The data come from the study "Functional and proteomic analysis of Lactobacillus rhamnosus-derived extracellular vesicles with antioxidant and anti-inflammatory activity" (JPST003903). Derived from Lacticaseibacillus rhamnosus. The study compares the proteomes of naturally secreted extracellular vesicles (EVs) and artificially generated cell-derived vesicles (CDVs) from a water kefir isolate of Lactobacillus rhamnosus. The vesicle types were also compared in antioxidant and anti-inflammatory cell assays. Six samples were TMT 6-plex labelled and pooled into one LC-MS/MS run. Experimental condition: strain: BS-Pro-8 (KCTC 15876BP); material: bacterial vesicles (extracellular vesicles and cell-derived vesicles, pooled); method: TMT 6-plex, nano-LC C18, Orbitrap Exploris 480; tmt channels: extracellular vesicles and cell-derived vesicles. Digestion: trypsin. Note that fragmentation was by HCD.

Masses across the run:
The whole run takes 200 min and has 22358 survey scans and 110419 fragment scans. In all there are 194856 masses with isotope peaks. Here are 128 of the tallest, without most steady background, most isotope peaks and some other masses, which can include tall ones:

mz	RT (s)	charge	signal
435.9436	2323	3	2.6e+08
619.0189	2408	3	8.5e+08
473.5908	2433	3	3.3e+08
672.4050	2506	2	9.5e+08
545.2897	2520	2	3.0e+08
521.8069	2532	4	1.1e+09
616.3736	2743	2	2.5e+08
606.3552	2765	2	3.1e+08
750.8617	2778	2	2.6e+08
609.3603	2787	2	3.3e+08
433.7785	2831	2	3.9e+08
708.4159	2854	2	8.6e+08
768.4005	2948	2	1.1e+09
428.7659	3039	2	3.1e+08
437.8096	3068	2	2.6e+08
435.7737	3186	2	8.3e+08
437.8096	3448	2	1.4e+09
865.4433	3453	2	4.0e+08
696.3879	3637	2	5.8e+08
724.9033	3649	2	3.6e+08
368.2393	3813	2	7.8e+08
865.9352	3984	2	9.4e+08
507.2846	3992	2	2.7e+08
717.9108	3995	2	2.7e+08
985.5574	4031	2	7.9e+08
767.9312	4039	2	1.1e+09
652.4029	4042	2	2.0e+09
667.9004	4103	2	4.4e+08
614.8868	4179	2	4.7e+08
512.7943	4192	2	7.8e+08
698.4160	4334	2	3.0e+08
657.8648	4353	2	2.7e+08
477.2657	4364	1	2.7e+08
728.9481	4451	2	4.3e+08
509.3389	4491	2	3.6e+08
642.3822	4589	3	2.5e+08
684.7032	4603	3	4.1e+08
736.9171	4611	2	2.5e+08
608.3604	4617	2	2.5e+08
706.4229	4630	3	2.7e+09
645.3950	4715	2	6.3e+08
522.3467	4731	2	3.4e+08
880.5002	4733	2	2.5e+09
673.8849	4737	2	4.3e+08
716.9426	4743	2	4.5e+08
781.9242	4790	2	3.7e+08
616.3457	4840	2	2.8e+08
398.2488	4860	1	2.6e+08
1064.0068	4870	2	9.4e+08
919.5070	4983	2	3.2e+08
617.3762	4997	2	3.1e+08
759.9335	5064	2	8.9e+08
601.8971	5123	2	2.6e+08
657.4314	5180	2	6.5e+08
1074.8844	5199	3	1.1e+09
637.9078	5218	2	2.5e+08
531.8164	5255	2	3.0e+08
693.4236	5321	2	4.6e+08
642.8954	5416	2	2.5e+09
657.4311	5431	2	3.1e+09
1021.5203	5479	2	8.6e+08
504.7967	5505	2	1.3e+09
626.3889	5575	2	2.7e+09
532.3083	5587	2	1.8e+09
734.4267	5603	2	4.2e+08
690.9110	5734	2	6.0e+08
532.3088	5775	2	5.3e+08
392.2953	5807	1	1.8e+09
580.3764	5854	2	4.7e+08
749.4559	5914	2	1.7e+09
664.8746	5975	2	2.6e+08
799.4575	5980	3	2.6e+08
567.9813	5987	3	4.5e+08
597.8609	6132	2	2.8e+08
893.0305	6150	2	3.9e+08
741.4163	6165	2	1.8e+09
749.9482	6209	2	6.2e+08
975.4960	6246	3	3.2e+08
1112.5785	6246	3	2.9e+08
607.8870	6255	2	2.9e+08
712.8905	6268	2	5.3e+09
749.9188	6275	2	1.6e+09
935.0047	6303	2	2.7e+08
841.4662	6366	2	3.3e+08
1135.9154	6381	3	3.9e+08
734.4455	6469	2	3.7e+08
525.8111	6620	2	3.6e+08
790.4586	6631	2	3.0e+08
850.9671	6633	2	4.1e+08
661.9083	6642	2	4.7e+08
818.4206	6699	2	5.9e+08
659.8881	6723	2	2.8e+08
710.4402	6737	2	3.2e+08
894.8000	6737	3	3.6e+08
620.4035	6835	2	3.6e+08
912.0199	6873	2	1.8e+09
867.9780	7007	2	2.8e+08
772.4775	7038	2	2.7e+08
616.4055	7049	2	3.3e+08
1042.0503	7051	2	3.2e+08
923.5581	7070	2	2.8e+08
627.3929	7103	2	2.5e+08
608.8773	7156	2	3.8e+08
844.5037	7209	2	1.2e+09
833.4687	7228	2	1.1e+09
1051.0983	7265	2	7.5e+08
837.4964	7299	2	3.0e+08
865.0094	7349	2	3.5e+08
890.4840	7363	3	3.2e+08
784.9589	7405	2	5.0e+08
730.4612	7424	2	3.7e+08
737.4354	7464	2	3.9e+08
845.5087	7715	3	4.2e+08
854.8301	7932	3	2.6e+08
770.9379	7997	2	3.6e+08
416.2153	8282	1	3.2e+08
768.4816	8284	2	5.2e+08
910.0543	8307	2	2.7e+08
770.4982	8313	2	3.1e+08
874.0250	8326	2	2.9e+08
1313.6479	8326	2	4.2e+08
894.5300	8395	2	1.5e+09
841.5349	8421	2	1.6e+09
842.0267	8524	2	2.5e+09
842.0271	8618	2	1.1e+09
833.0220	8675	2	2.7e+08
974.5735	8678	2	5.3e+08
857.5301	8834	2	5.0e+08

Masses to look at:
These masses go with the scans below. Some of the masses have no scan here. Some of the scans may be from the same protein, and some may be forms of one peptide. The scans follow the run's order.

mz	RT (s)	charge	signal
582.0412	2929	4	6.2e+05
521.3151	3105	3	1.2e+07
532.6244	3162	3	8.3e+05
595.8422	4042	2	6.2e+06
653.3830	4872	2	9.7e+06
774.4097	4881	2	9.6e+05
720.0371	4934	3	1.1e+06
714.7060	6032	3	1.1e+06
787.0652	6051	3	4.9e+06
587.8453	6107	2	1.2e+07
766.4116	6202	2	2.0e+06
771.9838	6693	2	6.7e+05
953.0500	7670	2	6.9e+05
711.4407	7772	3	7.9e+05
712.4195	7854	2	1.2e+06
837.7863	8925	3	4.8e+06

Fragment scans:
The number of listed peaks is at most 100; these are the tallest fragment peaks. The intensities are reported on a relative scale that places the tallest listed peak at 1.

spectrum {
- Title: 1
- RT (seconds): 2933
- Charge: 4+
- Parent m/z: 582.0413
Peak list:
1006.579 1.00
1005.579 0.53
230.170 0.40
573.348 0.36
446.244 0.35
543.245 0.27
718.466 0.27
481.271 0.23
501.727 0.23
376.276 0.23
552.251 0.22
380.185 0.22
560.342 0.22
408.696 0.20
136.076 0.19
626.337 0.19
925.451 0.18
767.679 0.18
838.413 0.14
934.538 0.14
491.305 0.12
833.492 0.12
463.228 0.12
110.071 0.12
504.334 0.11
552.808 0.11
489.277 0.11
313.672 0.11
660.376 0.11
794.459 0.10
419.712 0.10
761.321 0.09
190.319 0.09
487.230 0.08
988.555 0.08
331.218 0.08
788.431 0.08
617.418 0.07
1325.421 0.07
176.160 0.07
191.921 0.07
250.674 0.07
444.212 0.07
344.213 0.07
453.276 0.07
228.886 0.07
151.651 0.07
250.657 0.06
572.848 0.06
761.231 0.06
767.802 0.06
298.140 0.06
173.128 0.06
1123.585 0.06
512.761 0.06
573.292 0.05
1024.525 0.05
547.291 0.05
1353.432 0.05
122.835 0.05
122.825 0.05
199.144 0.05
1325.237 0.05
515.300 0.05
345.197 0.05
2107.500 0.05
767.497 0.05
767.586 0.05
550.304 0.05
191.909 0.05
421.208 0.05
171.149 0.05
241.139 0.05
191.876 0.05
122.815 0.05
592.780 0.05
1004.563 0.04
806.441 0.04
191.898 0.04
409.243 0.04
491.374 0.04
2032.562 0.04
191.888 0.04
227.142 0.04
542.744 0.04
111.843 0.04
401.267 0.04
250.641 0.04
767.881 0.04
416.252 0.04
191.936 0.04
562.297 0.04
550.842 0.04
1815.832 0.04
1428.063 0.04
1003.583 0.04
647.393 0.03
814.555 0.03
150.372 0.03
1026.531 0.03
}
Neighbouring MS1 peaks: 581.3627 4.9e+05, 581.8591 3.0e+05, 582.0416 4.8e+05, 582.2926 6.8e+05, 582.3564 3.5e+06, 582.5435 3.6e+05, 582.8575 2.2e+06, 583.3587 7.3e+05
Labelled peaks:
y5: 489.277
y6 +H: 626.337
y6²⁺: 313.672
y8 +PD: 838.413
y8²⁺: 419.712
y9 +S: 925.451
y9²⁺: 463.228
y10 +V: 1024.525
y10²⁺: 512.761
y11 +V: 1123.585
y11²⁺: 562.297
y17⁴⁺: 421.208
b1 +[TMT6plex]-N: 344.213
b2 +H: 481.271
b2²⁺: 241.139
b4²⁺ +YD: 380.185
b5²⁺ +G: 408.696
b6²⁺ +A: 444.212
b7²⁺ +D: 501.727
b8²⁺ +T: 552.251
b8-H2O²⁺: 543.245
b9-H2O²⁺: 592.780
a2: 453.276
imm H: 110.071
imm Y: 136.076
whole tag: 230.170
Best candidate: [TMT6plex]-NHYDGADTVVVSPDHGGVTR, probability 99%
Source protein: Ribose-phosphate pyrophosphokinase (prs, A0A0D6U4Z4)

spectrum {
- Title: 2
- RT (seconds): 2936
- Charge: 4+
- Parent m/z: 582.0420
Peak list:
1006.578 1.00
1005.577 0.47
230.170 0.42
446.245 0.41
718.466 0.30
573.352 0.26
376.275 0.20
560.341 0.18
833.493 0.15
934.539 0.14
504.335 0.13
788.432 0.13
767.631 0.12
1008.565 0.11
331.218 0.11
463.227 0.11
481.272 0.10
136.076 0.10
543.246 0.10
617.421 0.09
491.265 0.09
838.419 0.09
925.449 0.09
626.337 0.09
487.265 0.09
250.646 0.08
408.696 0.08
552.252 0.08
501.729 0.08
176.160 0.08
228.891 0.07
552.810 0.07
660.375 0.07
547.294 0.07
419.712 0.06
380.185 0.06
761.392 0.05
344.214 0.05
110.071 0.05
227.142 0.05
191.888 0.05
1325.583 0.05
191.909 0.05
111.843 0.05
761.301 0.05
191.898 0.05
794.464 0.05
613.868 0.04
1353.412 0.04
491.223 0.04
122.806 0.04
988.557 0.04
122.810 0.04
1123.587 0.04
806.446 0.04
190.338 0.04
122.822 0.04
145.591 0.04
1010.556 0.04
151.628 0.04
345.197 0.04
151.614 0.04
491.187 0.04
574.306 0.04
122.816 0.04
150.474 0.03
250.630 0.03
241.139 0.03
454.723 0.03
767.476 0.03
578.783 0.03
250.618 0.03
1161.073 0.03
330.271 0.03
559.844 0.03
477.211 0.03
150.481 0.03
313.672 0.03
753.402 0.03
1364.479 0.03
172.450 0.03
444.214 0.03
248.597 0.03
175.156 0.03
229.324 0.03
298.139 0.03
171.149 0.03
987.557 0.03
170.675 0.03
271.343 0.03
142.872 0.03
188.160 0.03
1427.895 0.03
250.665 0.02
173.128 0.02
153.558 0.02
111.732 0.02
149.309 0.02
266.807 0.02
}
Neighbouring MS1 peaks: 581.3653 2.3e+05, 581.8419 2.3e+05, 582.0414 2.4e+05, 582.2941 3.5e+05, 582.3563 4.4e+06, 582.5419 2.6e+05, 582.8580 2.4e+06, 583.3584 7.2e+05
The same precursor as scan 1 and at about the same time. The peaks in common include scan 1's b8²⁺, y6, y6²⁺, y8, y8²⁺, y9, y9²⁺ and y11.
Labelled peaks:
y6: 626.337
y6²⁺: 313.672
y8 +PD: 838.419
y8²⁺: 419.712
y9 +S: 925.449
y9²⁺: 463.227
y11 +VV: 1123.587
b1 +[TMT6plex]-N: 344.214
b2 +H: 481.272
b2²⁺: 241.139
b4²⁺ +YD: 380.185
b5²⁺ +G: 408.696
b6²⁺ +A: 444.214
b7²⁺ +D: 501.729
b8²⁺ +T: 552.252
b8-H2O²⁺: 543.246
imm H: 110.071
imm Y: 136.076
whole tag: 230.170
Best candidate: [TMT6plex]-NHYDGADTVVVSPDHGGVTR, probability 99%
Source protein: Ribose-phosphate pyrophosphokinase (prs, A0A0D6U4Z4)

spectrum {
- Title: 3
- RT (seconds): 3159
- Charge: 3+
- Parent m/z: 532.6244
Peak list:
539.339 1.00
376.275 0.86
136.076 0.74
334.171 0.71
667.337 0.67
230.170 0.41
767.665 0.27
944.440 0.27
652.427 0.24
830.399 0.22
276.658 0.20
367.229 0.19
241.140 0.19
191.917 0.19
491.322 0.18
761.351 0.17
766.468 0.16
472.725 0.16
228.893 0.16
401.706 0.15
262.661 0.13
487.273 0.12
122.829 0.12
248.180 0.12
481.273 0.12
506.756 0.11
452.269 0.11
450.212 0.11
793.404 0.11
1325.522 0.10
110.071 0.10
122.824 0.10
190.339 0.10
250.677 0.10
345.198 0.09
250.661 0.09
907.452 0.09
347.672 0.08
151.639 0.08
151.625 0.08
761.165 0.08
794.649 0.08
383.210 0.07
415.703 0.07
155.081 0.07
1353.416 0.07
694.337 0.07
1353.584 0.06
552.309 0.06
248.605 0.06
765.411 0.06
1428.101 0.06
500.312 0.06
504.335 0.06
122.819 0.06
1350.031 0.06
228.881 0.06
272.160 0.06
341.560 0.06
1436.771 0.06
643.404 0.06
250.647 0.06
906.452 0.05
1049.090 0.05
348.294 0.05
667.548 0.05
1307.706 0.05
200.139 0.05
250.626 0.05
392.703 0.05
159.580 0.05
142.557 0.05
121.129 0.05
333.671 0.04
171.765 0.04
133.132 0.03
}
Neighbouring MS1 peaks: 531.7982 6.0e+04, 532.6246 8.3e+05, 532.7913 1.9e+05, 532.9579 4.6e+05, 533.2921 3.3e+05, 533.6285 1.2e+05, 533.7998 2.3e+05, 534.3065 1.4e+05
Labelled peaks:
y1 +K[TMT6plex]: 376.275
y2 +Y: 539.339
y3 +L: 652.427
y4 +N: 766.468
b1 +[TMT6plex]-H: 367.229
b2 +N: 481.273
b2²⁺: 241.140
b3 +A: 552.309
b3²⁺: 276.658
b4 +D: 667.337
b4²⁺: 334.171
b5 +Y: 830.399
b5²⁺: 415.703
b6 +N: 944.440
b6²⁺: 472.725
imm H: 110.071
imm Y: 136.076
whole tag: 230.170
Best candidate: [TMT6plex]-HNADYNLYK[TMT6plex], probability 99%
Source protein: EpsG family protein (wzy, Q58Z38)

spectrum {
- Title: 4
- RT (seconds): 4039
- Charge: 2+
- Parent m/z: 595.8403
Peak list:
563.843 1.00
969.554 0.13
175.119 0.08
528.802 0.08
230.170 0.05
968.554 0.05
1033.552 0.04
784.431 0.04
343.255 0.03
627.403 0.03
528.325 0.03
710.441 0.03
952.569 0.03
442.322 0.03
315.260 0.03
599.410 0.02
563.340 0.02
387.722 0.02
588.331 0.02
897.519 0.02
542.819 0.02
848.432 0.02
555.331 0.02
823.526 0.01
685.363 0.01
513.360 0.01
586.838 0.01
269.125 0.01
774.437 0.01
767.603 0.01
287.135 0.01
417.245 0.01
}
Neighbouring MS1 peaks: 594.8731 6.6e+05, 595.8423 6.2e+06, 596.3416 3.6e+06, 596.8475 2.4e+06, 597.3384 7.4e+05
Labelled peaks:
y1 +R: 175.119
y3 +LE: 417.245
y7: 848.432
b1 +[TMT6plex]-L: 343.255
b2 +V: 442.322
b3 +A: 513.360
b4 +N: 627.403
b5 +M[Oxidation]: 774.437
y2-NH3: 287.135
y6-CH4SO: 685.363
y7-CH4SO: 784.431
b5-CH4SO: 710.441
b6-CH4SO: 823.526
b7-CH4SO: 952.569
a1: 315.260
a4: 599.410
precursor-CH4SO²⁺: 563.843
precursor-H2O²⁺: 586.838
whole tag: 230.170
Best candidate: [TMT6plex]-LVANM[Oxidation]LER, probability 90%
Source protein: Ribose-phosphate pyrophosphokinase (prs, A0A0D6U4Z4)

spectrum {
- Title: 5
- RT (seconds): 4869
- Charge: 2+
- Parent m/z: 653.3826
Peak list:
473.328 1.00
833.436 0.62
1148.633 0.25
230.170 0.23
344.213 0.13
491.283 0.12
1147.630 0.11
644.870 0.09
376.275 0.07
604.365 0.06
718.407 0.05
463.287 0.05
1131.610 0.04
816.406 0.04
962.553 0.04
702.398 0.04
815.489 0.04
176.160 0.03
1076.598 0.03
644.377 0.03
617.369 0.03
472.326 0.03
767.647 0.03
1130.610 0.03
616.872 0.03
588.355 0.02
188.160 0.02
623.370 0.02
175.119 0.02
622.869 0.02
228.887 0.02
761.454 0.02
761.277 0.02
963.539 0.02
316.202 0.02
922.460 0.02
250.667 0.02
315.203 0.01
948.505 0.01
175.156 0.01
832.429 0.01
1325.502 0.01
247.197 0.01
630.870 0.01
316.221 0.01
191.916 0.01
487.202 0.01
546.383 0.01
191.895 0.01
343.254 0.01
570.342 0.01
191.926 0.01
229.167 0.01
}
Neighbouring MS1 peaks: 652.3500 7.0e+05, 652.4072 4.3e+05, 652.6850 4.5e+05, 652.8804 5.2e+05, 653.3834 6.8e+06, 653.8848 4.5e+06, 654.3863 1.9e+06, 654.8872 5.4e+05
Labelled peaks:
y1 +K[TMT6plex]: 376.275
y2 +P: 473.328
y3 +D: 588.355
y4 +N: 702.398
y5 +L: 815.489
y6 +F: 962.553
b1 +[TMT6plex]-N: 344.213
b2 +F: 491.283
b3 +L: 604.365
b4 +N: 718.407
b5 +D: 833.436
y3-H2O: 570.342
b5-NH3: 816.406
a1: 316.221
a2: 463.287
precursor-H2O²⁺: 644.377
precursor-NH3²⁺: 644.870
whole tag: 230.170
Best candidate: [TMT6plex]-NFLNDPK[TMT6plex], probability 99%
Source protein: EpsG family protein (wzy, Q58Z38)

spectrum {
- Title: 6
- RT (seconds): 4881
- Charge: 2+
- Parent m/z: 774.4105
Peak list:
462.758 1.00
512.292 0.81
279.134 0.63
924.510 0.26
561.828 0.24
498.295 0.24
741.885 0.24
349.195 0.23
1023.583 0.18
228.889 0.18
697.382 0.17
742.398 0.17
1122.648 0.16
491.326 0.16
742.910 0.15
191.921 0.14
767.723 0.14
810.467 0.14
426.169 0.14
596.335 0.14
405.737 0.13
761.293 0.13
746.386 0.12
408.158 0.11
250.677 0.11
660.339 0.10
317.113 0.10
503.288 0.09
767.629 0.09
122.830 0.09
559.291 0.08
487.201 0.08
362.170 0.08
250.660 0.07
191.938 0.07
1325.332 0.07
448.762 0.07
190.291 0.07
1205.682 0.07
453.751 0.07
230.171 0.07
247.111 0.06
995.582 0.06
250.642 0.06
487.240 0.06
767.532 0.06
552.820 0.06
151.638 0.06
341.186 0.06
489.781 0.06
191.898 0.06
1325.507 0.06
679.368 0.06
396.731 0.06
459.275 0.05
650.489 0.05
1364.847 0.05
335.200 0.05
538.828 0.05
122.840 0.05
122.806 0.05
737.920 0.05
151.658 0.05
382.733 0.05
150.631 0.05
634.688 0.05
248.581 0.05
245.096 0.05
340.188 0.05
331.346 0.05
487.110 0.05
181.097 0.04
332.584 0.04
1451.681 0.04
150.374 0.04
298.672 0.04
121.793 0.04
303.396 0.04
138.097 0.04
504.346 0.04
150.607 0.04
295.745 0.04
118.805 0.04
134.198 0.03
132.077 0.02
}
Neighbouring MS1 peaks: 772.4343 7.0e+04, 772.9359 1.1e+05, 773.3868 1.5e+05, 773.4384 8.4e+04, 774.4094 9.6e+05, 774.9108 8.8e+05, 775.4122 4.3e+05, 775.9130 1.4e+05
Labelled peaks:
y2 +PY: 279.134
y3 +M[Oxidation]: 426.169
b3 +[TMT6plex]-ASA: 459.275
b4 +H: 596.335
b5 +T: 697.382
b6 +I: 810.467
b6²⁺: 405.737
b7 +N: 924.510
b7²⁺: 462.758
b8 +V: 1023.583
b8²⁺: 512.292
b9 +V: 1122.648
b9²⁺: 561.828
y3-CH4SO: 362.170
y3-H2O: 408.158
b5-H2O: 679.368
b6-H2O²⁺: 396.731
b7-H2O²⁺: 453.751
b8-H2O²⁺: 503.288
b9-H2O²⁺: 552.820
b10-CH4SO: 1205.682
a8: 995.582
internal-M[Oxidation]P: 245.096
internal-VM[Oxidation]: 247.111
whole tag: 230.171
Best candidate: [TMT6plex]-ASAHTINVVM[Oxidation]PY, probability 99%
Source protein: Ribose-phosphate pyrophosphokinase (prs, A0A0D6U4Z4)

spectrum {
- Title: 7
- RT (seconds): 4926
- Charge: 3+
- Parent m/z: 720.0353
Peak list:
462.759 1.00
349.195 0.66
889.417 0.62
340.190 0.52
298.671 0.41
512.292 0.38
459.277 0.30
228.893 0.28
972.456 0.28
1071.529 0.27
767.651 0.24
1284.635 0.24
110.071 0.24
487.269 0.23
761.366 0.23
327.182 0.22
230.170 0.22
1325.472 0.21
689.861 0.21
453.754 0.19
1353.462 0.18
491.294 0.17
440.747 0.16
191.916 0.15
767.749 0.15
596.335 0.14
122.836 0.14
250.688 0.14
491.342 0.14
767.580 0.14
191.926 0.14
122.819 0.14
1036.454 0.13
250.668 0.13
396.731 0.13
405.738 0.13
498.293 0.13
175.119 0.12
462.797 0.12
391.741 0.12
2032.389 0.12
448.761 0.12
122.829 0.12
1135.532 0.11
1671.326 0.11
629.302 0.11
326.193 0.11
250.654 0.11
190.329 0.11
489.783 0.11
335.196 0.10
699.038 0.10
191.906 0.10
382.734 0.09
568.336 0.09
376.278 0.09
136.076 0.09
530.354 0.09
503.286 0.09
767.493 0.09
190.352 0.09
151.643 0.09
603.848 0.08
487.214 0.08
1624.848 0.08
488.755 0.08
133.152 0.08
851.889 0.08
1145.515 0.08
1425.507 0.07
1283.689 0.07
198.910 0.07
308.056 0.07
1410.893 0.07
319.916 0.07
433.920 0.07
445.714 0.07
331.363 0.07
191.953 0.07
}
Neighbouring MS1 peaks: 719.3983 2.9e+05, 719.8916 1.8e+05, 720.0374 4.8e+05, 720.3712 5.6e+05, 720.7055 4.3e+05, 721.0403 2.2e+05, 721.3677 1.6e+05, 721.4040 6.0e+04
Compared with scan 6, this peptide measures about 610.28 Da heavier. Shared peaks include that scan's b3, b4, b6²⁺, b7²⁺ and b8²⁺. Moved by the same mass: that scan's y2 to 889.417 (y7 here), y3 to 1036.454 (y8 here).
Labelled peaks:
y1 +R: 175.119
y5: 629.302
y7 +PY: 889.417
y8 +M[Oxidation]: 1036.454
y9 +V: 1135.532
b3 +[TMT6plex]-ASA: 459.277
b4 +H: 596.335
b4²⁺: 298.671
b5²⁺ +T: 349.195
b6²⁺ +I: 405.738
b7²⁺ +N: 462.759
b8²⁺ +V: 512.292
y8-CH4SO: 972.456
y9-CH4SO: 1071.529
y11-CH4SO: 1284.635
b5-H2O²⁺: 340.190
b6-H2O²⁺: 396.731
b7-H2O²⁺: 453.754
b8-H2O²⁺: 503.286
a4: 568.336
imm H: 110.071
imm Y: 136.076
whole tag: 230.170
Best candidate: [TMT6plex]-ASAHTINVVM[Oxidation]PYYGYAR, probability 99%
Source protein: Ribose-phosphate pyrophosphokinase (prs, A0A0D6U4Z4)

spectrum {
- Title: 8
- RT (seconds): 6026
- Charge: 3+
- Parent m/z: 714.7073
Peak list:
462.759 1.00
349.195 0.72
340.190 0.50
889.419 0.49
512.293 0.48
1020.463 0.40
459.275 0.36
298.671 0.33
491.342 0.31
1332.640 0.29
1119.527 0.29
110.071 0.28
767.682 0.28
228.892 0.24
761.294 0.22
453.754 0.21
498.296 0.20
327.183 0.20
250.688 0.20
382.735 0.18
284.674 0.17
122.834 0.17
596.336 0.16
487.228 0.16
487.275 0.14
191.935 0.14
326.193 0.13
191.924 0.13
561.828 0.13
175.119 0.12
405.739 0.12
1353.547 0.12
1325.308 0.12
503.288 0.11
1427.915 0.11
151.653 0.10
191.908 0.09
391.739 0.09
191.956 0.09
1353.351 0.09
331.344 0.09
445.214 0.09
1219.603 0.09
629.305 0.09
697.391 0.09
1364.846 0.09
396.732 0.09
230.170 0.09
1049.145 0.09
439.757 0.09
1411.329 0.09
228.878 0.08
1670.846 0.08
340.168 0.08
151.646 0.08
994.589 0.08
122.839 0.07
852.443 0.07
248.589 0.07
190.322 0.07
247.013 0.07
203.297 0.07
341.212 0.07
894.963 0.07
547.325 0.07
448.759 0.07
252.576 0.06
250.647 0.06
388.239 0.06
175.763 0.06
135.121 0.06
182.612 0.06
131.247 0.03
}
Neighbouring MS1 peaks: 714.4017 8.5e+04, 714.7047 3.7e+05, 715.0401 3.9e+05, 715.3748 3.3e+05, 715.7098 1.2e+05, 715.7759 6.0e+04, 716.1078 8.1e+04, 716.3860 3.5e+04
Compared with scan 7, this peptide measures about 15.98 Da lighter. Shared peaks include that scan's b4²⁺, b5²⁺, b6²⁺, b7²⁺, b8²⁺, y1, y5 and y7. Shifted by that mass: scan 7's y8 to 1020.463, y9 to 1119.527.
Labelled peaks:
y1 +R: 175.119
y5: 629.305
y7 +PY: 889.419
y7²⁺: 445.214
y8 +M: 1020.463
y9 +V: 1119.527
y11 +NV: 1332.640
b2 +[TMT6plex]-AS: 388.239
b3 +A: 459.275
b4 +H: 596.336
b4²⁺: 298.671
b5²⁺ +T: 349.195
b6²⁺ +I: 405.739
b7²⁺ +N: 462.759
b8²⁺ +V: 512.293
b9²⁺ +V: 561.828
b5-H2O²⁺: 340.190
b6-H2O²⁺: 396.732
b7-H2O²⁺: 453.754
b8-H2O²⁺: 503.288
imm H: 110.071
whole tag: 230.170
Best candidate: [TMT6plex]-ASAHTINVVMPYYGYAR, probability 99%
Source protein: Ribose-phosphate pyrophosphokinase (prs, A0A0D6U4Z4)

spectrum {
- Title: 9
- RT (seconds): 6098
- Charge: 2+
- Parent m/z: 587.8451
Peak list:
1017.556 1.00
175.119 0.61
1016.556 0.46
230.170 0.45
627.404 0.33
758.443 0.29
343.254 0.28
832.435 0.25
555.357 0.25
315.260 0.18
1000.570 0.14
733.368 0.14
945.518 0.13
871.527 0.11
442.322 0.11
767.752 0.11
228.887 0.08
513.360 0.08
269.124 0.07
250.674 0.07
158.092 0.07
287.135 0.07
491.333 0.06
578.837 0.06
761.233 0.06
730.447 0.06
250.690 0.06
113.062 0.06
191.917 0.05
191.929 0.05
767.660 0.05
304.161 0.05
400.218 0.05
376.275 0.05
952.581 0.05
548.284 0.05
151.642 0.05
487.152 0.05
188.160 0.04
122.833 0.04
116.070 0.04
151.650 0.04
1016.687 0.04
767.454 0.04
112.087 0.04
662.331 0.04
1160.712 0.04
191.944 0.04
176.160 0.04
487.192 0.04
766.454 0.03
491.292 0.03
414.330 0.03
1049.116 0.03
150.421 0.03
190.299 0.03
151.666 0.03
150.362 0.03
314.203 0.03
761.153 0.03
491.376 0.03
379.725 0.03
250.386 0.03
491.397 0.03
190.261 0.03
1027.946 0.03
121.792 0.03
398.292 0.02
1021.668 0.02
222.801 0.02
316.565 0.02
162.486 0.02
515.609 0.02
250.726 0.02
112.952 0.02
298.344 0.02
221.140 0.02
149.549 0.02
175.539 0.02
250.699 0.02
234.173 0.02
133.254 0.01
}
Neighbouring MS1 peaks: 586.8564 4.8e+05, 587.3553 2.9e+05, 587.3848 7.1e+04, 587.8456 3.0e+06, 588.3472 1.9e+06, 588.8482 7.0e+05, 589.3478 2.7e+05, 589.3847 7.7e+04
Relative to scan 4, the neutral mass is about 15.99 Da lighter. Shared peaks include scan 4's b1, b2, b3, b4 and y1. Moved by the same mass: scan 4's b5 to 758.443, y7 to 832.435.
Labelled peaks:
y1 +R: 175.119
y2 +E: 304.161
y4 +ML: 548.284
y5 +N: 662.331
y6 +A: 733.368
y7 +V: 832.435
b1 +[TMT6plex]-L: 343.254
b2 +V: 442.322
b3 +A: 513.360
b4 +N: 627.404
b5 +M: 758.443
b6 +L: 871.527
b7 +E: 1000.570
y1-NH3: 158.092
y2-NH3: 287.135
y3-NH3: 400.218
a1: 315.260
a2: 414.330
a5: 730.447
precursor-H2O²⁺: 578.837
imm R-NH3: 112.087
whole tag: 230.170
Best candidate: [TMT6plex]-LVANMLER, probability 99%
Source protein: Ribose-phosphate pyrophosphokinase (prs, A0A0D6U4Z4)

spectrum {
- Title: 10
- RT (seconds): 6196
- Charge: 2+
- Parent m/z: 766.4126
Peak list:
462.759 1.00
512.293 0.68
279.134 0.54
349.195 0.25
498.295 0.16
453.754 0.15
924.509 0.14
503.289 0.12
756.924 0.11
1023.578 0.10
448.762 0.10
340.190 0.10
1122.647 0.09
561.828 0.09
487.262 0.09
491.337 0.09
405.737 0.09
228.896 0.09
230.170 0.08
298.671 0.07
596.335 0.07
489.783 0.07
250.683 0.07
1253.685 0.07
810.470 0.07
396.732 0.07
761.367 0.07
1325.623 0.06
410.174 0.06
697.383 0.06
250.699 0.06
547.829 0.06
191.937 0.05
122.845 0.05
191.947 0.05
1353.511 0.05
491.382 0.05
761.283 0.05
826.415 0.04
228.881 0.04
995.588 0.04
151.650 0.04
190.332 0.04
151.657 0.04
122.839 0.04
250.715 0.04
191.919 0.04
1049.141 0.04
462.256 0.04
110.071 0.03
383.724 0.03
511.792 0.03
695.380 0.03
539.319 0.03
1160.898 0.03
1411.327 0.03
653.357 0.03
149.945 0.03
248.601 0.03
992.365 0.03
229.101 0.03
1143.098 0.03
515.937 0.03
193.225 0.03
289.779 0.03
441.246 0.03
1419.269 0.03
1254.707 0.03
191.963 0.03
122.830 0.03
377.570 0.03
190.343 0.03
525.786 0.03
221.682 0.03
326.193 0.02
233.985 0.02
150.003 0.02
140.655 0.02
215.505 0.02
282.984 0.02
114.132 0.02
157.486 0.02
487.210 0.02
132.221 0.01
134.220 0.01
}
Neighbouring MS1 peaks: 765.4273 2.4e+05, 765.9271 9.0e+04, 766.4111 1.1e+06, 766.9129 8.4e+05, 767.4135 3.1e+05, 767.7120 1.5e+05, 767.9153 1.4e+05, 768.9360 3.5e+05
Compared with scan 6, the neutral mass is about 16.00 Da lighter. Recurring here: scan 6's b6²⁺, b7, b7²⁺, b8, b8²⁺, b9, b9²⁺ and y2. Shifted by that mass: scan 6's y3 to 410.174.
Labelled peaks:
y2 +PY: 279.134
y3 +M: 410.174
b4: 596.335
b5 +T: 697.383
b6 +I: 810.470
b6²⁺: 405.737
b7 +N: 924.509
b7²⁺: 462.759
b8 +V: 1023.578
b8²⁺: 512.293
b9 +V: 1122.647
b9²⁺: 561.828
b10 +M: 1253.685
b6-H2O²⁺: 396.732
b7-H2O²⁺: 453.754
b8-H2O²⁺: 503.289
a8: 995.588
internal-MP: 229.101
imm H: 110.071
whole tag: 230.170
Best candidate: [TMT6plex]-ASAHTINVVMPY, probability 99%
Source protein: Ribose-phosphate pyrophosphokinase (prs, A0A0D6U4Z4)

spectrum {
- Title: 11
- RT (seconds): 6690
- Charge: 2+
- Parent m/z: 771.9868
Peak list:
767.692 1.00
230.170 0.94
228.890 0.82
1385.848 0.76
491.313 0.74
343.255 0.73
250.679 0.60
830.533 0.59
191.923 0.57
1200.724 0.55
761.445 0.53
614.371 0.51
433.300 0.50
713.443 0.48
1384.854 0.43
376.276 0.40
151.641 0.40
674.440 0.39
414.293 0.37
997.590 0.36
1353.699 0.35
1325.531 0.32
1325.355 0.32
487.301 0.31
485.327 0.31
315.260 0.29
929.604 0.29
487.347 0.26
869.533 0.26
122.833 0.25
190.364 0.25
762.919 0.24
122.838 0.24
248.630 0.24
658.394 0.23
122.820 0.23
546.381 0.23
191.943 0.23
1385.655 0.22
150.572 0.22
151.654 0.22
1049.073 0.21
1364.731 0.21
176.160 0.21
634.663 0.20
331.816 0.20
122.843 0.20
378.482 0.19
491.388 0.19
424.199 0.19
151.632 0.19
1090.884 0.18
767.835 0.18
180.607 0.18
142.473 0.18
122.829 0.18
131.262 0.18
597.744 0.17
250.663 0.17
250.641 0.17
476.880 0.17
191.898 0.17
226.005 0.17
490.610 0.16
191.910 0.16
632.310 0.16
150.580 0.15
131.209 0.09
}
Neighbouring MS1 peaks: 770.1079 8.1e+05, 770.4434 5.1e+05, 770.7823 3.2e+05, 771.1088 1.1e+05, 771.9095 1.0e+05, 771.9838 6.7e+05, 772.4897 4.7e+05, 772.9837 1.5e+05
Labelled peaks:
y1 +K[TMT6plex]: 376.276
y2 +G: 433.300
y3 +L: 546.381
y4 +Q: 674.440
y6 +GV: 830.533
y7 +V: 929.604
y10 +AAE: 1200.724
b1 +[TMT6plex]-I: 343.255
b2 +A: 414.293
b3 +A: 485.327
b4 +E: 614.371
b5 +V: 713.443
b7 +GV: 869.533
b8 +Q: 997.590
a1: 315.260
whole tag: 230.170
Best candidate: [TMT6plex]-IAAEVGVQLGK[TMT6plex], probability 99%
Source protein: Ribose-phosphate pyrophosphokinase (prs, A0A0D6U4Z4)

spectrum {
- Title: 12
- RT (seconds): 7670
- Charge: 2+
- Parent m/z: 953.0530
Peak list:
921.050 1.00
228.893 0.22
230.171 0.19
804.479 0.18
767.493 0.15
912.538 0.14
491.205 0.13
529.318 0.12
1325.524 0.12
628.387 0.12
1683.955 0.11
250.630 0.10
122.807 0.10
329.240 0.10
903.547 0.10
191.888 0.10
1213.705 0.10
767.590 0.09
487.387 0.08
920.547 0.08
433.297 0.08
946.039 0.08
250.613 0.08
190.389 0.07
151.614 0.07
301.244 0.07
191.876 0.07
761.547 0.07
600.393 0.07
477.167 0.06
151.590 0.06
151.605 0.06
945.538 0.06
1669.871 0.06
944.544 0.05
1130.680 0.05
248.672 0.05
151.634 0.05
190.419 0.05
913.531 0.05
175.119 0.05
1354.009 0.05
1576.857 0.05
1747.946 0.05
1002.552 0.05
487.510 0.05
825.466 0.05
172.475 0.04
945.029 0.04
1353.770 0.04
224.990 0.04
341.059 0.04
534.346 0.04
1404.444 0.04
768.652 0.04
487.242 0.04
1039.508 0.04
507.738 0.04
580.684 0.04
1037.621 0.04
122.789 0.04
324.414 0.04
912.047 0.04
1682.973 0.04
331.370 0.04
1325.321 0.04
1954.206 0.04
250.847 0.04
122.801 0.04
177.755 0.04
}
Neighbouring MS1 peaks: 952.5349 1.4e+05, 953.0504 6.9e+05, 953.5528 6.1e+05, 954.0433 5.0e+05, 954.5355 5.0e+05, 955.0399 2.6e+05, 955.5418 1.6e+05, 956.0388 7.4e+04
Labelled peaks:
y2 +GK[TMT6plex]: 433.297
y3 +T: 534.346
y6 +GNV: 804.479
y7 +V: 903.547
y9 +NI: 1130.680
y13: 1576.857
b1 +[TMT6plex]-V: 329.240
b3 +AE: 529.318
b4 +V: 628.387
b7 +M[Oxidation]NI: 1002.552
y10-CH4SO: 1213.705
b6-CH4SO: 825.466
b8-CH4SO: 1037.621
a1: 301.244
a4: 600.393
precursor-CH4SO²⁺: 921.050
precursor-NH3²⁺: 944.544
whole tag: 230.171
Best candidate: [TMT6plex]-VAEVM[Oxidation]NIVGNVTGK[TMT6plex], probability 99%
Source protein: Ribose-phosphate pyrophosphokinase (prs, A0A0D6U4Z4)

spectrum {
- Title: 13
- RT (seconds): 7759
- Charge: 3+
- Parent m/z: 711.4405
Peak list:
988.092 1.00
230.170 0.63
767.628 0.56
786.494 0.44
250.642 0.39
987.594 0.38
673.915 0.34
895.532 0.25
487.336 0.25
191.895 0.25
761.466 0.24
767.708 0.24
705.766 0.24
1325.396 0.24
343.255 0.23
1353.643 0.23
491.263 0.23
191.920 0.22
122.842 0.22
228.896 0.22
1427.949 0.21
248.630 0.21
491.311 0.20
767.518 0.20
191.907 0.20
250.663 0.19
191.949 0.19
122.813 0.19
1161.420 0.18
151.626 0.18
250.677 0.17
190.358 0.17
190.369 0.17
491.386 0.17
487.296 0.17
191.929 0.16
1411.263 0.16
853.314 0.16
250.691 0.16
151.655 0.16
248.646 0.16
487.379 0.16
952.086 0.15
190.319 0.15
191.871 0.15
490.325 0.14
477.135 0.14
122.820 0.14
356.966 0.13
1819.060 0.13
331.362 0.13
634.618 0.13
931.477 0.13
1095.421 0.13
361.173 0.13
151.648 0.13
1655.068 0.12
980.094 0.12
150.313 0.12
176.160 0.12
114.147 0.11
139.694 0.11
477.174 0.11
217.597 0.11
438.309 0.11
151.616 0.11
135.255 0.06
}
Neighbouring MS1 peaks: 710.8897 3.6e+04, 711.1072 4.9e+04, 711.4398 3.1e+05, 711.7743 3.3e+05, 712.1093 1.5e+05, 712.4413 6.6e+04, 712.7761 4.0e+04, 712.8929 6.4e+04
Labelled peaks:
y5: 786.494
y12²⁺: 895.532
b1 +[TMT6plex]-I: 343.255
b2 +F: 490.325
b8²⁺: 673.915
precursor-NH3³⁺: 705.766
whole tag: 230.170
Best candidate: [TMT6plex]-IFALNSNK[TMT6plex]PLAEK[TMT6plex], probability 85%
Source protein: Ribose-phosphate pyrophosphokinase (prs, A0A0D6U4Z4)

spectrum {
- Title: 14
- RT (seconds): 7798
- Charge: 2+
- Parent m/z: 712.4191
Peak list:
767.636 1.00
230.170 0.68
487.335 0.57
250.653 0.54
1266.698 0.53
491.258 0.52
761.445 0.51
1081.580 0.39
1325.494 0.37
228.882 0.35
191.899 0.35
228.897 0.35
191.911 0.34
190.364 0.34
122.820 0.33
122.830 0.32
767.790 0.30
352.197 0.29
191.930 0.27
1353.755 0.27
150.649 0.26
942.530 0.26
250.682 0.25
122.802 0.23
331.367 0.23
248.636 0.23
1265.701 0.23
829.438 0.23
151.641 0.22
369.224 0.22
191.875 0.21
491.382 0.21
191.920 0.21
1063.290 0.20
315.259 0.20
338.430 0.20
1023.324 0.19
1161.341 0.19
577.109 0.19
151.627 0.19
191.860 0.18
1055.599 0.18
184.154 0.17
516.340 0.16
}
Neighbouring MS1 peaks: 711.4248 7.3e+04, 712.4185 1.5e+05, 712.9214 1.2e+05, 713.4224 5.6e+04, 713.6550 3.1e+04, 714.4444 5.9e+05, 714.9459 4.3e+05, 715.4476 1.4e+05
Labelled peaks:
y3 +PPR: 369.224
y9: 1081.580
b5: 829.438
b6 +I: 942.530
b7 +L: 1055.599
y3-NH3: 352.197
a1: 315.259
whole tag: 230.170
Best candidate: [TMT6plex]-LGWENILPPR, probability 90%
Source protein: DUF1440 domain-containing protein (CYJ91_11780, A0A0J6XN52)

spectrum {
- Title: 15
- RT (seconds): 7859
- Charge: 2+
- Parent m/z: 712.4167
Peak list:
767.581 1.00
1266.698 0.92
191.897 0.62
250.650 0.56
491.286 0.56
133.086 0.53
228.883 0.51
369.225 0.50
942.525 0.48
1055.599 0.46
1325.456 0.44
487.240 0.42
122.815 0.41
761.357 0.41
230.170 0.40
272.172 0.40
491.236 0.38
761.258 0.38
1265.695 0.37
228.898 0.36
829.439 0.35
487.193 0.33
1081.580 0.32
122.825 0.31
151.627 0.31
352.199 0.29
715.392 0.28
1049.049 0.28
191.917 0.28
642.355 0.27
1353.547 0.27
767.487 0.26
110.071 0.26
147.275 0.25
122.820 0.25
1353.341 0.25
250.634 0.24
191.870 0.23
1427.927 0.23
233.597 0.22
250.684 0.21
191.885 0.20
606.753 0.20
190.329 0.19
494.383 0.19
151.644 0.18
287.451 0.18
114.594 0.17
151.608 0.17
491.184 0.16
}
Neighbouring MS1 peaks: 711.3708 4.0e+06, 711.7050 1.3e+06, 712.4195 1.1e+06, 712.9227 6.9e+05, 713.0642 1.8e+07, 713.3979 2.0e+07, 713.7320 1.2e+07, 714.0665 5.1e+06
The same precursor as scan 14. Shared peaks include that scan's b5, b6, y3 and y9.
Labelled peaks:
y2 +PR: 272.172
y3 +P: 369.225
y9: 1081.580
b4: 715.392
b5 +N: 829.439
b6 +I: 942.525
y3-NH3: 352.199
whole tag: 230.170
Best candidate: [TMT6plex]-LGWENILPPR, probability 99%
Source protein: DUF1440 domain-containing protein (CYJ91_11780, A0A0J6XN52)

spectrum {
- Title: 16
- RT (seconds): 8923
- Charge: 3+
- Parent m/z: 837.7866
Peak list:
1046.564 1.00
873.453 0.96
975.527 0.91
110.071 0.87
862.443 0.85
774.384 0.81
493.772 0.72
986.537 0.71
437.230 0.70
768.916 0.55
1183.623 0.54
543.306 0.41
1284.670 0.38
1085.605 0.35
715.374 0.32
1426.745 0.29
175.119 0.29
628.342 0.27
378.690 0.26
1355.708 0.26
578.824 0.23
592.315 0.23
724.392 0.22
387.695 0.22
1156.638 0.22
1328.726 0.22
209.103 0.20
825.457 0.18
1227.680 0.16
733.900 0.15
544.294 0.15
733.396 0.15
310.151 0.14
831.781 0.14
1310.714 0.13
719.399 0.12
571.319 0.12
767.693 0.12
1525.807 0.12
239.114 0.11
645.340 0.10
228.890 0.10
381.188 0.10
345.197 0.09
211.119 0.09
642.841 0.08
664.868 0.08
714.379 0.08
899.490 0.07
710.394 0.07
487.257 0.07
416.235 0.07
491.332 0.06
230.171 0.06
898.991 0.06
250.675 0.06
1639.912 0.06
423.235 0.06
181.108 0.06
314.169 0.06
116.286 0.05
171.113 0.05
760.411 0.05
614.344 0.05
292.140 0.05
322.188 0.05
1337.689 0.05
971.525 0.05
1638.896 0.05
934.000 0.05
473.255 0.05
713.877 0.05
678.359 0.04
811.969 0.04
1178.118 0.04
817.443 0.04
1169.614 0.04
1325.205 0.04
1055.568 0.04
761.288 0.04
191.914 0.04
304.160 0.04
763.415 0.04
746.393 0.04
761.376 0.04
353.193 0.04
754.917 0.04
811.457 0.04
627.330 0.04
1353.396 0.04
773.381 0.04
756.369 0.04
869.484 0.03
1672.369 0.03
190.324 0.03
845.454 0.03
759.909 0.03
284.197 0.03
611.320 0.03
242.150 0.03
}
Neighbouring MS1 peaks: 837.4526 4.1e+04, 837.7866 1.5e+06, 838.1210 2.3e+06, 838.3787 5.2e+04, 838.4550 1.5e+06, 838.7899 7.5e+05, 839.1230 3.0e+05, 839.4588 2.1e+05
Labelled peaks:
y1 +R: 175.119
y2 +E: 304.160
y5 +PAV: 571.319
y6 +G: 628.342
y7 +S: 715.374
y8 +F: 862.443
y9 +I: 975.527
y10 +A: 1046.564
y11 +H: 1183.623
y11²⁺: 592.315
y12 +T: 1284.670
y12²⁺: 642.841
y13 +A: 1355.708
y13²⁺: 678.359
y14 +A: 1426.745
y14²⁺: 713.877
y15 +V: 1525.807
y15²⁺: 763.415
y16 +L: 1638.896
y17²⁺ +V: 869.484
y18²⁺ +E: 934.000
b1 +[TMT6plex]-D: 345.197
b2 +A: 416.235
b3 +G: 473.255
b4 +A: 544.294
b5 +T: 645.340
b6 +E: 774.384
b7 +V: 873.453
b8 +L: 986.537
b9 +V: 1085.605
b10 +A: 1156.638
b11 +A: 1227.680
b12 +T: 1328.726
b13²⁺ +H: 733.396
b14²⁺ +A: 768.916
b15²⁺ +I: 825.457
b16²⁺ +F: 898.991
y6-NH3: 611.320
y13-H2O: 1337.689
b5-H2O: 627.330
b6-H2O: 756.369
b12-H2O: 1310.714
b13-H2O²⁺: 724.392
b14-H2O²⁺: 759.909
a6: 746.393
a7: 845.454
precursor-H2O³⁺: 831.781
internal-VA: 171.113
internal-HA-CO: 181.108
internal-HA: 209.103
internal-TH-CO: 211.119
internal-TH: 239.114
internal-VAA: 242.150
internal-LVA: 284.197
internal-ATH-H2O: 292.140
internal-ATH: 310.151
internal-HAI: 322.188
internal-AATH: 381.188
internal-THAI: 423.235
imm H: 110.071
whole tag: 230.171
y14²⁺ isotope: 714.379
b13²⁺ isotope: 733.900
b14-H2O²⁺ isotope: 760.411
b16²⁺ isotope: 899.490
y16 isotope: 1639.912
Best candidate: [TMT6plex]-DAGATEVLVAATHAIFSGPAVER, probability 99%
Source protein: Ribose-phosphate pyrophosphokinase (prs, A0A0D6U4Z4)

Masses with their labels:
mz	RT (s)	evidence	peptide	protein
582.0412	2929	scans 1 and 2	[TMT6plex]-NHYDGADTVVVSPDHGGVTR	prs
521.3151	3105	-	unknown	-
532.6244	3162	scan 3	[TMT6plex]-HNADYNLYK[TMT6plex]	wzy
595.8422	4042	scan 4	[TMT6plex]-LVANM[Oxidation]LER	prs
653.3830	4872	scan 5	[TMT6plex]-NFLNDPK[TMT6plex]	wzy
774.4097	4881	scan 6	[TMT6plex]-ASAHTINVVM[Oxidation]PY	prs
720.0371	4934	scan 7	[TMT6plex]-ASAHTINVVM[Oxidation]PYYGYAR	prs
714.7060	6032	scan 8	[TMT6plex]-ASAHTINVVMPYYGYAR	prs
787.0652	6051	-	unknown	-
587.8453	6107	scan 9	[TMT6plex]-LVANMLER	prs
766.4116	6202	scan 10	[TMT6plex]-ASAHTINVVMPY	prs
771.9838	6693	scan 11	[TMT6plex]-IAAEVGVQLGK[TMT6plex]	prs
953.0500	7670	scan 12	[TMT6plex]-VAEVM[Oxidation]NIVGNVTGK[TMT6plex]	prs
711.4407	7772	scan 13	[TMT6plex]-IFALNSNK[TMT6plex]PLAEK[TMT6plex]	prs
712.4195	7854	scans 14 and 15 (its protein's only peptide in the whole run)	[TMT6plex]-LGWENILPPR	DUF1440 domain-containing protein (A0A0J6XN52) (rests on one peptide)
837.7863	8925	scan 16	[TMT6plex]-DAGATEVLVAATHAIFSGPAVER	prs

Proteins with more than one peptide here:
- Scans 1, 2, 4, 6, 7, 8, 9, 10, 11, 12, 13 and 16: 8 peptides of Ribose-phosphate pyrophosphokinase (prs, A0A0D6U4Z4). These scans cover residues 12-35, 86-102, 117-124, 164-183, 207-220 and 244-266 of its 324 residues.
- Scans 3 and 5: 2 peptides of EpsG family protein (wzy, Q58Z38). These scans cover residues 42-50 and 264-270 of its 363 residues.